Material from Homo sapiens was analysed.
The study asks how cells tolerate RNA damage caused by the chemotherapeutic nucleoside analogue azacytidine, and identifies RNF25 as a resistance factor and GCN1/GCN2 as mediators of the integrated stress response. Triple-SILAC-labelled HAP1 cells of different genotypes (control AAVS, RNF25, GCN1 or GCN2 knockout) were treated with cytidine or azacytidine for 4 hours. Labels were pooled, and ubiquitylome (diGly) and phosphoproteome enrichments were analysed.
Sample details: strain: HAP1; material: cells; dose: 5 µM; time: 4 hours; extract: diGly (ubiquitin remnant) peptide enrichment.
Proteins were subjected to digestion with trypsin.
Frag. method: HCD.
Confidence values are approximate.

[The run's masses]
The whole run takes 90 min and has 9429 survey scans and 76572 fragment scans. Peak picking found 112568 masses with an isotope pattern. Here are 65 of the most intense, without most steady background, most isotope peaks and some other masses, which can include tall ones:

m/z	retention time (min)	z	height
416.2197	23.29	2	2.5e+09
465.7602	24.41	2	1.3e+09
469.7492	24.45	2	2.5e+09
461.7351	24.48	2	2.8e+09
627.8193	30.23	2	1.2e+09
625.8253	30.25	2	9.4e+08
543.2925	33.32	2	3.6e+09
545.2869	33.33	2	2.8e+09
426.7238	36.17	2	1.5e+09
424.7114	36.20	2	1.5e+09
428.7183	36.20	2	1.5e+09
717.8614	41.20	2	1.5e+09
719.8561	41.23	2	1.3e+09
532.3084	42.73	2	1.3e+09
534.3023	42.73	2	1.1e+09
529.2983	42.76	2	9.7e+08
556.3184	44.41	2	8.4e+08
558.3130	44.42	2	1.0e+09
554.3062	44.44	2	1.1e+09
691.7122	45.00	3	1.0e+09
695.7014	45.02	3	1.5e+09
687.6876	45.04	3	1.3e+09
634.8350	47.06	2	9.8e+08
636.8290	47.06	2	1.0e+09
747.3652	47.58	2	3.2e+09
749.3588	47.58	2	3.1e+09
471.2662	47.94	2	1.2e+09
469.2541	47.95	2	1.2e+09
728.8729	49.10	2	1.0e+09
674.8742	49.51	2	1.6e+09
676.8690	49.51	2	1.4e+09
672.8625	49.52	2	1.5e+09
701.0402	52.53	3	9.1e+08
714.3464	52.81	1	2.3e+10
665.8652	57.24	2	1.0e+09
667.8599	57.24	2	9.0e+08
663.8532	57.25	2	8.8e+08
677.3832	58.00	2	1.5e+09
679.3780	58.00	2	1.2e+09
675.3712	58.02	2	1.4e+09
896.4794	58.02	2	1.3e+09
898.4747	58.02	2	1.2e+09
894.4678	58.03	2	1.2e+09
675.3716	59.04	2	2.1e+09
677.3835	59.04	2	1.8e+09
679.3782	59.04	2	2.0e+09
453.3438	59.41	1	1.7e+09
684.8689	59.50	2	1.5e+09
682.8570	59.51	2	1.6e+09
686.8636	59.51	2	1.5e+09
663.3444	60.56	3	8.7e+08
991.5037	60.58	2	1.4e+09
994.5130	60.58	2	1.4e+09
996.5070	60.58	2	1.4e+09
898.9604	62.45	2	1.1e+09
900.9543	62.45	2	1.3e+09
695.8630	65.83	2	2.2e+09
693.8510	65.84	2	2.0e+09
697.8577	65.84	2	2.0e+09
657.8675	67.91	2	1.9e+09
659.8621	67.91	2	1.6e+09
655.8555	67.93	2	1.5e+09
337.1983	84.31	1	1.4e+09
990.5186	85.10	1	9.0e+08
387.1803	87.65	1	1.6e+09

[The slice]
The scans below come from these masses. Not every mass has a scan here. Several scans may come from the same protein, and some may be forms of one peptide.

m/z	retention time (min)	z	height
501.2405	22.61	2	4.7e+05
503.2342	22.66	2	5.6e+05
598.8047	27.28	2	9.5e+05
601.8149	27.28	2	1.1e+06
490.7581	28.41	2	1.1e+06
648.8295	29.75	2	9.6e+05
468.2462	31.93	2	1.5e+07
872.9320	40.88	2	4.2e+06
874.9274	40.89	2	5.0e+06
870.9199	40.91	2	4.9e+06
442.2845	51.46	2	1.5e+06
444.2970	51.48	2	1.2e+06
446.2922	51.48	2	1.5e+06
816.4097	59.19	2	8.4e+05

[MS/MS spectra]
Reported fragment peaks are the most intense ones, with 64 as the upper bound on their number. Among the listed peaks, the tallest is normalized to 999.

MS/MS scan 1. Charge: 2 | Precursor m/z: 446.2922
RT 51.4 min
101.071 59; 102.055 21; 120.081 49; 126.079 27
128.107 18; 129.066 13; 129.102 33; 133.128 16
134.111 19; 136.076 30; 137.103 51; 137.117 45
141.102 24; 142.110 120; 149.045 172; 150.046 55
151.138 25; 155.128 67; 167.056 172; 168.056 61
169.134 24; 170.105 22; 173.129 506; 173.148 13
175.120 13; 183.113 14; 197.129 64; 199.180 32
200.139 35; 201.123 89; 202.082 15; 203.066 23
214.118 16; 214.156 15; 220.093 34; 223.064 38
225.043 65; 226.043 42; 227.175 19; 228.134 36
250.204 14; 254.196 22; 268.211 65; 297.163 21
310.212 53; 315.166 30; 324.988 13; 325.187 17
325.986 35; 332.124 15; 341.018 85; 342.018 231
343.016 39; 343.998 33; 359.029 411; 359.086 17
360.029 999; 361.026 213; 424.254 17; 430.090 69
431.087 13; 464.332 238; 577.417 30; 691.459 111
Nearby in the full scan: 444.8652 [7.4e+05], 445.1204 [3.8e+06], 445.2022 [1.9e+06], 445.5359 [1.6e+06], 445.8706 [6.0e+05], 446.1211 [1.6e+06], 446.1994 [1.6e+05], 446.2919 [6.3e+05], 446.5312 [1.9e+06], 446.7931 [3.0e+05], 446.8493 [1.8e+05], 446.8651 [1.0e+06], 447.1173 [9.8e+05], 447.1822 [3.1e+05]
Sequence: TVNIPVLK[Label:13C(6)15N(2)]
Certainty: confident, 99%
Source protein: tRNA (guanine(37)-N(1))-methyltransferase (TRMT5, Q32P41)
Peak identities:
173.129: a2
464.332: y4
691.459: y6
201.123: b2
155.128: y1
268.211: y2
310.212: IPV internal
137.117: y1-H2O
577.417: y5
315.166: b3
424.254: VNIP internal
325.187: NIP internal
183.113: b2-H2O

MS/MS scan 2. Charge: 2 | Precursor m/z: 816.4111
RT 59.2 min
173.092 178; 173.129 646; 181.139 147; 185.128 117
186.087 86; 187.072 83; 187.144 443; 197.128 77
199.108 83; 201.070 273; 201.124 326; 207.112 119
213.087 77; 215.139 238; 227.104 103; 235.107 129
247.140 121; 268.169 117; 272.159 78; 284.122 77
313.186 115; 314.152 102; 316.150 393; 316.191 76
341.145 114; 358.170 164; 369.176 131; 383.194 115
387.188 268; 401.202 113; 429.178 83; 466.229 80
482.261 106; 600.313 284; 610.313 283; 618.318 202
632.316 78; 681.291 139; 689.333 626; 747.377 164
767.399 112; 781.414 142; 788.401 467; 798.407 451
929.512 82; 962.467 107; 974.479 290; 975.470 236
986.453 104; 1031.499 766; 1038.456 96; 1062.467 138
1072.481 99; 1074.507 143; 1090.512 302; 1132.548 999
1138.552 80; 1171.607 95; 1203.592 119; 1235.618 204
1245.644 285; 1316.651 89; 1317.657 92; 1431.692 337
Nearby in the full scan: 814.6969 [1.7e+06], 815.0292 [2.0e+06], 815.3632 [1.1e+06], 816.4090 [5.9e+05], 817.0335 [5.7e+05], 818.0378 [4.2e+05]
Sequence: TVDALTGWVGSSNYR[Label:13C(6)]
Certainty: confident, 99%
Source protein: Isoform 3 of CLIP-associating protein 2 (CLASP2, O75122-3)
Peak identities:
1132.548: y10
1031.499: y9
173.129: a2
689.333: y6
788.401: y7
187.144: LT-CO internal
316.150: b3
1431.692: y13
201.124: b2
974.479: y8
1245.644: y11
387.188: b4
215.139: LT internal
181.139: y1
369.176: b4-H2O
185.128: AL internal
401.202: DALT internal
482.261: b5-H2O
187.072: DA internal
272.159: LTG internal
632.316: y5
197.128: LT-H2O internal

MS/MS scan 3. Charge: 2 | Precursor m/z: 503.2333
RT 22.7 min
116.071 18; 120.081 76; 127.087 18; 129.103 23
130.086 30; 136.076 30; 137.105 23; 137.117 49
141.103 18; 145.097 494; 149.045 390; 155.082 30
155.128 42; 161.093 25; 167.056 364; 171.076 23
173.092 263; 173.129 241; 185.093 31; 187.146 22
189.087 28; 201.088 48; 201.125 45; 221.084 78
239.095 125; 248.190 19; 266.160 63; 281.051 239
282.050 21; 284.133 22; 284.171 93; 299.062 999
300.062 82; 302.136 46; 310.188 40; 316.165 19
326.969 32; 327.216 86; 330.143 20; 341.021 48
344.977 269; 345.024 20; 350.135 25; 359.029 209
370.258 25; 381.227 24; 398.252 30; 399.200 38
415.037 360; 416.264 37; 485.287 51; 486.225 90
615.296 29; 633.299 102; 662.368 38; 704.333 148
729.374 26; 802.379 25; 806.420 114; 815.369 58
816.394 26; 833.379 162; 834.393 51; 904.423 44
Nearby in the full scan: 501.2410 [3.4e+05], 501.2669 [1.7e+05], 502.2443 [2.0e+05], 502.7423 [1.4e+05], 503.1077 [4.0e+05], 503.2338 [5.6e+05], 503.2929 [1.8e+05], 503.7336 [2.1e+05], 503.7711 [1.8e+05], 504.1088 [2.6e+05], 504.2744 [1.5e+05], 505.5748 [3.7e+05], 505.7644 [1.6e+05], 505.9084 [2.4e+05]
Sequence: TAEAFSDEK[Label:13C(6)15N(2)]
Certainty: confident, 99%
Source protein: tRNA (guanine(37)-N(1))-methyltransferase (TRMT5, Q32P41)
Peak identities:
145.097: a2
173.092: b2
833.379: y7
704.333: y6
633.299: y5
284.171: y2
486.225: y4
120.081: imm F
266.160: y2-H2O
815.369: y7-H2O
137.117: y1-H2O
302.136: b3
904.423: y8
155.128: y1
399.200: y3
155.082: b2-H2O
350.135: FSD internal

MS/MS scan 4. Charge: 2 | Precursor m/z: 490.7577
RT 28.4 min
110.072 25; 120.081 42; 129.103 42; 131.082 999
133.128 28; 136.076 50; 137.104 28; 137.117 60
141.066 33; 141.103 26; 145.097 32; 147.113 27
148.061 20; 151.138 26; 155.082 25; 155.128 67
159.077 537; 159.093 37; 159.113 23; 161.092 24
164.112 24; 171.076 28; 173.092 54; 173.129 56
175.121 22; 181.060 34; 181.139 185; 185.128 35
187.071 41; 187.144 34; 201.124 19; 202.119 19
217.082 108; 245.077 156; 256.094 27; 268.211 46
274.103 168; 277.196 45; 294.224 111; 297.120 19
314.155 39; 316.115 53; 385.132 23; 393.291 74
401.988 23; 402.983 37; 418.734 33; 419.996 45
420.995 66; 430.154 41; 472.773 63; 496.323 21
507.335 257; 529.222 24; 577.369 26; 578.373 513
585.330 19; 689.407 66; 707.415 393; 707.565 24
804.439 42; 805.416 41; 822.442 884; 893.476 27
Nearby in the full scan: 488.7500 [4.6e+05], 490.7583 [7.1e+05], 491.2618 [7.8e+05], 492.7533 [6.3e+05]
Sequence: SADEANVLR[Label:13C(6)]
Certainty: confident, 99%
Source protein: Nucleolar MIF4G domain-containing protein 1 (NOM1, Q5C9Z4)
Peak identities:
131.082: a2
822.442: y7
159.077: b2
578.373: y5
707.415: y6
507.335: y4
181.139: y1
274.103: b3
245.077: DE internal
294.224: y2
217.082: DE-CO internal
393.291: y3
689.407: y6-H2O
316.115: ADE internal
277.196: y2-NH3
804.439: y7-H2O
187.071: AD internal
430.154: DEAN internal
805.416: y7-NH3
141.066: b2-H2O
893.476: y8
256.094: b3-H2O
164.112: y1-NH3
385.132: b4-H2O

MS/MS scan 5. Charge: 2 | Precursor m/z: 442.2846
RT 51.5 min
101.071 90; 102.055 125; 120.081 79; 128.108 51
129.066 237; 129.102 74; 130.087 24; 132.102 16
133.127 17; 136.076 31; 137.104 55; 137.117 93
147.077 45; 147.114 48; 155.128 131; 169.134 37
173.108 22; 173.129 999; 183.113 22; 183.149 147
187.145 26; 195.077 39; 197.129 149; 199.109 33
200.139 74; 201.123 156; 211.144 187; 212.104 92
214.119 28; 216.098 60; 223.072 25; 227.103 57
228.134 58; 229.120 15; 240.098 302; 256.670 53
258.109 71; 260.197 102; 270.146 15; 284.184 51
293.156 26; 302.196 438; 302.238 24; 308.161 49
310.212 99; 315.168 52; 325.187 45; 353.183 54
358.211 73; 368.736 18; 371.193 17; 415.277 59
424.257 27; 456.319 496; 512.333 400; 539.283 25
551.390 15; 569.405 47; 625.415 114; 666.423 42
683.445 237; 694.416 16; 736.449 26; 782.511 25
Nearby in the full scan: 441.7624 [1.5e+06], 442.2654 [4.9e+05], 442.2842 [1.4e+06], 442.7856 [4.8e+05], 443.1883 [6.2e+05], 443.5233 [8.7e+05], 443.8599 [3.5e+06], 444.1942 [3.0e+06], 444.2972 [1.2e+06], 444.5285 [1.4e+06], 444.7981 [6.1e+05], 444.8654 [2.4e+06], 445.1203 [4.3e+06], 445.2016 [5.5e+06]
Against scan 1, this peptide measures about 8.02 Da lighter. The peaks in common include scan 1's b2 and b3. Moved by the same mass: that scan's y1 to 147.114, y2 to 260.197, y4 to 456.319, y5 to 569.405, y6 to 683.445.
Sequence: TVNIPVLK
Certainty: confident, 99%
Source protein: tRNA (guanine(37)-N(1))-methyltransferase (TRMT5, Q32P41)
Peak identities:
173.129: a2
456.319: y4
683.445: y6
201.123: b2
260.197: y2
310.212: IPV internal
129.102: y1-H2O
315.168: b3
147.114: y1
569.405: y5
325.187: NIP internal
666.423: y6-NH3
424.257: VNIP internal
782.511: y7
130.087: y1-NH3
183.113: b2-H2O

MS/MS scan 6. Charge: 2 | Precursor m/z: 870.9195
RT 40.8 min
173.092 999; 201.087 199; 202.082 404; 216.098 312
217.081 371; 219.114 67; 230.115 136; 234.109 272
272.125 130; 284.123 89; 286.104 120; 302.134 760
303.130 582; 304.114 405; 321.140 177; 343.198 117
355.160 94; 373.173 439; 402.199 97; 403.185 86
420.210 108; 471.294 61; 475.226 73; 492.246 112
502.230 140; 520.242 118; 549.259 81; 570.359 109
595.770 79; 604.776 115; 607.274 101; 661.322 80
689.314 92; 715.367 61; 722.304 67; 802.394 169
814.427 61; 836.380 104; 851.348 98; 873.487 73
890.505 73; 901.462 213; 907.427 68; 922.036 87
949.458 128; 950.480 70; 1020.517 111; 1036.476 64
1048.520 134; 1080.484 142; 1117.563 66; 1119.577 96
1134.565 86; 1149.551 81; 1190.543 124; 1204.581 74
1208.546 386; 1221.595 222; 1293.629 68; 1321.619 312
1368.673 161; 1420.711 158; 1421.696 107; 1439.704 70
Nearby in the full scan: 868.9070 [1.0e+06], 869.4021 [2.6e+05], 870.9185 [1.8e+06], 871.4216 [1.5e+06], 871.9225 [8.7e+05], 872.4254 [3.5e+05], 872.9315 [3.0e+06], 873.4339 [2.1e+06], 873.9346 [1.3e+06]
Relative to scan 3, this peptide measures about 735.37 Da heavier. The peaks in common include scan 3's b2 and b3. Moved by the same mass: that scan's y1 to 890.505 (y8 here), y3 to 1134.565 (y10 here), y4 to 1221.595 (y11 here), y5 to 1368.673 (y12 here), y6 to 1439.704 (y13 here).
Sequence: TAEAFSDEKTQIVSNT
Certainty: confident, 99%
Source protein: tRNA (guanine(37)-N(1))-methyltransferase (TRMT5, Q32P41)
Peak identities:
173.092: b2
302.134: b3
303.130: y3-H2O
373.173: b4
304.114: y3-NH3
202.082: SN internal
1208.546: b11
217.081: y2-NH3
1321.619: b12
216.098: y2-H2O
234.109: y2
1221.595: y11
201.087: AE internal
321.140: y3
802.394: b15-H2O^2
1368.673: y12
1420.711: b13
1080.484: b10
502.230: b5-H2O
230.115: TQ internal
272.125: AEA internal
1190.543: b11-H2O
520.242: b5
343.198: TQI internal
604.776: b11^2
492.246: a5
420.210: y4
1421.696: y13-H2O
607.274: b6
851.348: b8
402.199: y4-H2O
355.160: b4-H2O
284.123: b3-H2O
1134.565: y10
403.185: y4-NH3
661.322: b12^2
595.770: b11-H2O^2
1204.581: y11-NH3
890.505: y8
1439.704: y13
1293.629: a12
219.114: AF internal
722.304: b7
471.294: KTQI internal

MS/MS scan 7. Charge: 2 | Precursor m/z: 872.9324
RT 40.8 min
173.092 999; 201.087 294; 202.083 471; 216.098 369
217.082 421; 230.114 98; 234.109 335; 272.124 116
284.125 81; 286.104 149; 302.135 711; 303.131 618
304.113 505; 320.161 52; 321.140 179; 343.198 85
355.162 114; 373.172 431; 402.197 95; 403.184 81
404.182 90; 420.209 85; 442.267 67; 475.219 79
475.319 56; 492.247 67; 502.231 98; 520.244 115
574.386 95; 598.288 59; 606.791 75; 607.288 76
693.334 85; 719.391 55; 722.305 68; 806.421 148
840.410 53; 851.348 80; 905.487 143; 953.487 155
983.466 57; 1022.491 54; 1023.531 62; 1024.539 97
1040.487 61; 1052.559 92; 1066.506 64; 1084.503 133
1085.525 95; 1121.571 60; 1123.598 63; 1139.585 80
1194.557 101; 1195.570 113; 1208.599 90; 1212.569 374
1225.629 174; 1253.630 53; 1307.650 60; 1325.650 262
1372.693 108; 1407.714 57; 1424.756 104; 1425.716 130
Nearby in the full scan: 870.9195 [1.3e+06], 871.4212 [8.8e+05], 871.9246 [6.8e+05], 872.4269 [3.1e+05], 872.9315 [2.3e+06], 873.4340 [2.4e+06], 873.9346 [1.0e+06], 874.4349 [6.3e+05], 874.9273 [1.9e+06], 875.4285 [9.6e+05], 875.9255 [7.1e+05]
Relative to scan 6, this peptide measures about 4.03 Da heavier. The peaks in common include scan 6's b3, b4, b5, b7, b8, y2, y3 and y4. Moved by the same mass, divided by the ion's charge: scan 6's b10 to 1084.503, b11 to 1212.569, b11^2 to 606.791, b12 to 1325.650, y11 to 1225.629.
Sequence: TAEAFSDEK[Label:2H(4)]TQIVSNT
Certainty: confident, 99%
Source protein: tRNA (guanine(37)-N(1))-methyltransferase (TRMT5, Q32P41)
Peak identities:
173.092: b2
302.135: b3
303.131: y3-H2O
304.113: y3-NH3
202.083: SN internal
373.172: b4
217.082: y2-NH3
1212.569: b11
216.098: y2-H2O
234.109: y2
201.087: AE internal
1325.650: b12
321.140: y3
1225.629: y11
1084.503: b10
1425.716: y13-H2O
272.124: AEA internal
520.244: b5
355.162: b4-H2O
1195.570: b11-H2O M+1
1372.693: y12
1194.557: b11-H2O
502.231: b5-H2O
230.114: TQ internal
402.197: y4-H2O
1208.599: y11-NH3
343.198: TQI internal
420.209: y4
403.184: y4-NH3
284.125: b3-H2O
851.348: b8
607.288: b11^2 M+1
606.791: b11^2
722.305: b7
442.267: TQIV internal
492.247: a5
1066.506: b10-H2O
1307.650: b12-H2O
1121.571: y10-NH3
1407.714: b13-NH3
983.466: b9
475.319: K[Label:2H(4)]TQI internal

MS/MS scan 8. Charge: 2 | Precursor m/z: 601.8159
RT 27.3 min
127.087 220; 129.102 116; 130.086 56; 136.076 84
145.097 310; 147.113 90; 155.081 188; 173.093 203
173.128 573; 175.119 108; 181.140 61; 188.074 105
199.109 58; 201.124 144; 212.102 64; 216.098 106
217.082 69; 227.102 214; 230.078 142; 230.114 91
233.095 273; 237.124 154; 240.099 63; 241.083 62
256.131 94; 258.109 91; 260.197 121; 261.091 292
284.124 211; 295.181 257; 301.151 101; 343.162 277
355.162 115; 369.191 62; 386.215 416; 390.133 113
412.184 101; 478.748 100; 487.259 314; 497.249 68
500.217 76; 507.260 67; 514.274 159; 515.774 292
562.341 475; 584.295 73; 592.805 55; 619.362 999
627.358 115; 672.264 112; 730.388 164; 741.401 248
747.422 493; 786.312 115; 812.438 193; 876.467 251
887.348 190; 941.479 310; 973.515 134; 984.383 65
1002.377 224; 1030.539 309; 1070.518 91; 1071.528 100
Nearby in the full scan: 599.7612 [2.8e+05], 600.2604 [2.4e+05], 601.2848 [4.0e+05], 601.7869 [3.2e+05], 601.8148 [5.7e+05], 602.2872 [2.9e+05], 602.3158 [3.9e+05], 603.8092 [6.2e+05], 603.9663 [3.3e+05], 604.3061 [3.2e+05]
Sequence: TAGPEQGPGLGGR[Label:13C(6)]
Certainty: confident, 99%
Source protein: Nucleolar MIF4G domain-containing protein 1 (NOM1, Q5C9Z4)
Peak identities:
619.362: y7
747.422: y8
562.341: y6
487.259: y10^2
145.097: a2
1030.539: y11
515.774: y11^2
295.181: y3
876.467: y9
227.102: PE internal
284.124: GPE internal
173.093: b2
155.081: b2-H2O
730.388: y8-NH3
973.515: y10
355.162: PEQ internal
412.184: GPEQ internal
478.748: y10-NH3^2
230.114: b3
258.109: EQ internal
507.260: y11-NH3^2
212.102: b3-H2O
240.099: EQ-H2O internal
181.140: y1
199.109: PE-CO internal
592.805: precursor-H2O^2

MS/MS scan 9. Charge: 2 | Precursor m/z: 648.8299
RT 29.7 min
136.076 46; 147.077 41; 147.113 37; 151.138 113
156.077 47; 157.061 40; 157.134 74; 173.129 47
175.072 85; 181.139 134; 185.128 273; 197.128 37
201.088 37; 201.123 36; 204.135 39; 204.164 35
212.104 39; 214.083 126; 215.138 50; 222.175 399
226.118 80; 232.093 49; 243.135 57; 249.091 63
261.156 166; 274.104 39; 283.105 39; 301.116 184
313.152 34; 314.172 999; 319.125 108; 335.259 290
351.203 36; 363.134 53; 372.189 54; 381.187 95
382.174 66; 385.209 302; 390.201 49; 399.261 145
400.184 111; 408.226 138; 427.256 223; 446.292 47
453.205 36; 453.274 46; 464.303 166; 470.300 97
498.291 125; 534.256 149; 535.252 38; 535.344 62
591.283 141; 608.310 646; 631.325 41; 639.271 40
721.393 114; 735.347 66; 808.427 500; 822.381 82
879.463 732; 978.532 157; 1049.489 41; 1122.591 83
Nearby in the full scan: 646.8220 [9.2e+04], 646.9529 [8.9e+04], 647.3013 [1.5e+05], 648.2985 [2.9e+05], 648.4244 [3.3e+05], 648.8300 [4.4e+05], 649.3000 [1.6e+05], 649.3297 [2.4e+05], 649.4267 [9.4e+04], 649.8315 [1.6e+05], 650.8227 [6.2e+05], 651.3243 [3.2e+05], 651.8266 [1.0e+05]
Sequence: SSGSVASLPQSDR[Label:13C(6)]
Certainty: confident, 99%
Source protein: Isoform 3 of CLIP-associating protein 2 (CLASP2, O75122-3) (or a close relative)
Peak identities:
879.463: y8
608.310: y5
808.427: y7
301.116: b4-H2O
978.532: y9
591.283: y5-NH3
181.139: y1
214.083: b3-H2O
721.393: y6
400.184: b5-H2O
319.125: b4
175.072: b2
1122.591: y11
232.093: b3
147.077: a2
157.061: b2-H2O
313.152: PQS internal

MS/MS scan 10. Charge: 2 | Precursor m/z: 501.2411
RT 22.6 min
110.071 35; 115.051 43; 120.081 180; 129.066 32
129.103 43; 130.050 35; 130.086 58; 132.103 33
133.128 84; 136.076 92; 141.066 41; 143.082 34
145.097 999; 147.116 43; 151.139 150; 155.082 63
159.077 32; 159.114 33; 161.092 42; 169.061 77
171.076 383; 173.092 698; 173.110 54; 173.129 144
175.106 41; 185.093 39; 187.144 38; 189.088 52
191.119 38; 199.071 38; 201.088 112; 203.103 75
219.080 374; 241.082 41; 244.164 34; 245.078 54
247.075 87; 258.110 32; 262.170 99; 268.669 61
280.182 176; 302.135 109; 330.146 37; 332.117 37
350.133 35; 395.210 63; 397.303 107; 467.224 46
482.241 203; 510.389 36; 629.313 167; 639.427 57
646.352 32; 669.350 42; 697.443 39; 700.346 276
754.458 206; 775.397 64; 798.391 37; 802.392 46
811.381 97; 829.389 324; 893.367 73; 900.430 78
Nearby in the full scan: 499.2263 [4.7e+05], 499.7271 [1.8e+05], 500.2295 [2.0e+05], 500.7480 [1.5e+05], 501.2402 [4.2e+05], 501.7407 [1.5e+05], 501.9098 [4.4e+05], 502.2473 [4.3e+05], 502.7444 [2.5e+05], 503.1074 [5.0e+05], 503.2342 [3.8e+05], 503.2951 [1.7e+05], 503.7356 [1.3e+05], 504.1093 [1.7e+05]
Against scan 7, this peptide measures about 743.38 Da lighter. Recurring here: that scan's b2 and b3. Shifted by that mass: that scan's y11 to 482.241 (y4 here), y12 to 629.313 (y5 here).
Sequence: TAEAFSDEK[Label:2H(4)]
Certainty: confident, 99%
Source protein: tRNA (guanine(37)-N(1))-methyltransferase (TRMT5, Q32P41)
Peak identities:
145.097: a2
173.092: b2
829.389: y7
700.346: y6
482.241: y4
120.081: imm F
280.182: y2
629.313: y5
151.139: y1
201.088: AE internal
302.135: b3
262.170: y2-H2O
811.381: y7-H2O
133.128: y1-H2O
900.430: y8
155.082: b2-H2O
395.210: y3
245.078: DE internal
350.133: FSD internal

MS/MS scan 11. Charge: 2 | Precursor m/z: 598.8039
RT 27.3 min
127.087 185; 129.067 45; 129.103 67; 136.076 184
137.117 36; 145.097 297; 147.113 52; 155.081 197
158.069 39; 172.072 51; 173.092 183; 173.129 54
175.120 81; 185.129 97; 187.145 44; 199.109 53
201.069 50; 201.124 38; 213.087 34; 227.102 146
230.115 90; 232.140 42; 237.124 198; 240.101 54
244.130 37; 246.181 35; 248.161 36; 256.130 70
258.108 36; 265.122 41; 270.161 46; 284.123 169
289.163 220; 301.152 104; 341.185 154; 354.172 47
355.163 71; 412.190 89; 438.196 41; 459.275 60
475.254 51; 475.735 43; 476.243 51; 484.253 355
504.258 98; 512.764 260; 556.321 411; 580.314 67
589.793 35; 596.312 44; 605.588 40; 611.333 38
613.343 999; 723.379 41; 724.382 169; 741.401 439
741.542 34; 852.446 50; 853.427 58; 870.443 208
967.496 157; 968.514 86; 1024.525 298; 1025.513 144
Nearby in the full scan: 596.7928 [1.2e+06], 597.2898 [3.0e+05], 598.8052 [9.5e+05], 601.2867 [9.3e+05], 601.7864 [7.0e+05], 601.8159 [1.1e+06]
Relative to scan 8, this peptide measures about 6.02 Da lighter. Shared peaks include that scan's b2 and b3. Moved by the same mass: that scan's y1 to 175.120, y3 to 289.163, y6 to 556.321, y7 to 613.343, y8 to 741.401.
Sequence: TAGPEQGPGLGGR
Certainty: confident, 99%
Source protein: Nucleolar MIF4G domain-containing protein 1 (NOM1, Q5C9Z4)
Peak identities:
613.343: y7
741.401: y8
556.321: y6
484.253: y10^2
1024.525: y11
145.097: a2
512.764: y11^2
289.163: y3
870.443: y9
155.081: b2-H2O
173.092: b2
284.123: GPE internal
724.382: y8-NH3
967.496: y10
227.102: PE internal
230.115: b3
175.120: y1
355.163: PEQ internal
459.275: y5
853.427: y9-NH3
199.109: PE-CO internal
475.254: y10-H2O^2
129.067: AG internal
596.312: y7-NH3
475.735: y10-NH3^2
232.140: y2
438.196: b5-H2O
258.108: EQ internal
589.793: precursor-H2O^2

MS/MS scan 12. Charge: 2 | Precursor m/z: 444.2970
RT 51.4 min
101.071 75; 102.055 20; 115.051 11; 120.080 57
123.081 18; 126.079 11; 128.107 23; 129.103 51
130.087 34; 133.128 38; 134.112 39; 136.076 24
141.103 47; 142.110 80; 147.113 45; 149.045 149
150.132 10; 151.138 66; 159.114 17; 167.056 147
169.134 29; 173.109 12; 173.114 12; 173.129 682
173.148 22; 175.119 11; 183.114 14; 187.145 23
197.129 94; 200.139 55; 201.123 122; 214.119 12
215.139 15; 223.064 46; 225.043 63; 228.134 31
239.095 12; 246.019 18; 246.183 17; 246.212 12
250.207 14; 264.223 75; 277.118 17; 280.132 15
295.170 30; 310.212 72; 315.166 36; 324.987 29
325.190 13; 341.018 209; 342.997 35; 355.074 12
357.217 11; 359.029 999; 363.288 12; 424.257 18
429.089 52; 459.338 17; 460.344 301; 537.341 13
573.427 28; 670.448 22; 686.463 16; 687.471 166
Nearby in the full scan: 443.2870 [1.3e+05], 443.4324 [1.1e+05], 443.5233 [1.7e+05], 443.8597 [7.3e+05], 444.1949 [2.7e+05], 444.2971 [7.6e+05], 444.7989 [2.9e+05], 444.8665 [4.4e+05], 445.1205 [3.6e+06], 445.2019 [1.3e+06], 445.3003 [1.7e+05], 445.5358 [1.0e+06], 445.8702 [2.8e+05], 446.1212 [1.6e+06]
Relative to scan 5, this peptide measures about 4.02 Da heavier. Shared peaks include that scan's b2 and b3. Moved by the same mass: scan 5's y1 to 151.138, y2 to 264.223, y4 to 460.344, y5 to 573.427, y6 to 687.471.
Sequence: TVNIPVLK[Label:2H(4)]
Certainty: confident, 99%
Source protein: tRNA (guanine(37)-N(1))-methyltransferase (TRMT5, Q32P41)
Peak identities:
173.129: a2
460.344: y4
687.471: y6
201.123: b2
264.223: y2
310.212: IPV internal
151.138: y1
134.112: y1-NH3
133.128: y1-H2O
315.166: b3
573.427: y5
670.448: y6-NH3
424.257: VNIP internal
183.114: b2-H2O
325.190: NIP internal
246.212: y2-H2O
363.288: y3

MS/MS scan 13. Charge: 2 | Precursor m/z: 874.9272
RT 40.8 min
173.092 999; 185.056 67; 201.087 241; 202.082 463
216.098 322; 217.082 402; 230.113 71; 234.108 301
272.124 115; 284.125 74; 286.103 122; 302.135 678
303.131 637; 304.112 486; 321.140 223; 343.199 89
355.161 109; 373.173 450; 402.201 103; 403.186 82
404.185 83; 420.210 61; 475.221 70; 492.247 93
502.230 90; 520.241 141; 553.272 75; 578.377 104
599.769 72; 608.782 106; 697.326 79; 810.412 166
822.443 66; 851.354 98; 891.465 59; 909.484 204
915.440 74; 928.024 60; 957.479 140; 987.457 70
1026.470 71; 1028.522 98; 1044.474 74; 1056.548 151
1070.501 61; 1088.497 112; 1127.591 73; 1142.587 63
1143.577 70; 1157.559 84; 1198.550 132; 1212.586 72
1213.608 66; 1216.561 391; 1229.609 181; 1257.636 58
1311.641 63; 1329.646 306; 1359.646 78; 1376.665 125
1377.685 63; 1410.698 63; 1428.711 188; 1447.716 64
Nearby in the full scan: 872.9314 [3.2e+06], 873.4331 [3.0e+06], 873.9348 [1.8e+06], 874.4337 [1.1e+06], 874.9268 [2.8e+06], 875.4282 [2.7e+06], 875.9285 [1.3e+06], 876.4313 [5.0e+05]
Relative to scan 6, the neutral mass is about 8.02 Da heavier. The peaks in common include scan 6's b2, b3, b4, b5, b8, y2, y3 and y4. Moved by the same mass, divided by the ion's charge: that scan's b10 to 1088.497, b11 to 1216.561, b11^2 to 608.782, b12 to 1329.646, b13 to 1428.711.
Sequence: TAEAFSDEK[Label:13C(6)15N(2)]TQIVSNT
Certainty: confident, 99%
Source protein: tRNA (guanine(37)-N(1))-methyltransferase (TRMT5, Q32P41)
Peak identities:
173.092: b2
302.135: b3
303.131: y3-H2O
304.112: y3-NH3
202.082: SN internal
373.173: b4
217.082: y2-NH3
1216.561: b11
216.098: y2-H2O
1329.646: b12
234.108: y2
201.087: AE internal
321.140: y3
1428.711: b13
1229.609: y11
520.241: b5
1198.550: b11-H2O
1376.665: y12
272.124: AEA internal
1088.497: b10
355.161: b4-H2O
608.782: b11^2
402.201: y4-H2O
851.354: b8
492.247: a5
502.230: b5-H2O
343.199: TQI internal
403.186: y4-NH3
1359.646: y12-NH3
284.125: b3-H2O
1212.586: y11-NH3
599.769: b11-H2O^2
230.113: TQ internal
987.457: b9
1447.716: y13
1142.587: y10
1311.641: b12-H2O
1410.698: b13-H2O
1070.501: b10-H2O
420.210: y4

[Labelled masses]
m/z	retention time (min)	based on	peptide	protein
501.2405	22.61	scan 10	TAEAFSDEK[Label:2H(4)]	TRMT5
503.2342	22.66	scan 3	TAEAFSDEK[Label:13C(6)15N(2)]	TRMT5
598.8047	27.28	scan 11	TAGPEQGPGLGGR	NOM1
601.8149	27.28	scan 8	TAGPEQGPGLGGR[Label:13C(6)]	NOM1
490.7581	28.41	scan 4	SADEANVLR[Label:13C(6)]	NOM1
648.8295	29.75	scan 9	SSGSVASLPQSDR[Label:13C(6)]	CLASP2 (or a close relative)
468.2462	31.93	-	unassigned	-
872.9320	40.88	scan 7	TAEAFSDEK[Label:2H(4)]TQIVSNT	TRMT5
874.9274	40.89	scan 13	TAEAFSDEK[Label:13C(6)15N(2)]TQIVSNT	TRMT5
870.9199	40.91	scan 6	TAEAFSDEKTQIVSNT	TRMT5
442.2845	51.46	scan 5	TVNIPVLK	TRMT5
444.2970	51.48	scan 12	TVNIPVLK[Label:2H(4)]	TRMT5
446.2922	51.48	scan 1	TVNIPVLK[Label:13C(6)15N(2)]	TRMT5
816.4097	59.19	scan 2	TVDALTGWVGSSNYR[Label:13C(6)]	CLASP2

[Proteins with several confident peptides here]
- Scans 1, 3, 5, 6, 7, 10, 12 and 13: 3 peptides of tRNA (guanine(37)-N(1))-methyltransferase (TRMT5, Q32P41). These scans cover residues 93-100 and 494-509 of its 509 residues.
- Scans 2 and 9: 2 peptides of Isoform 3 of CLIP-associating protein 2 (CLASP2, O75122-3). These scans cover residues 51-65 and 544-556 of its 1515 residues. 1 of the peptides could also come from a close relative.
- Scans 4, 8 and 11: 2 peptides of Nucleolar MIF4G domain-containing protein 1 (NOM1, Q5C9Z4). These scans cover residues 101-113 and 834-842 of its 860 residues.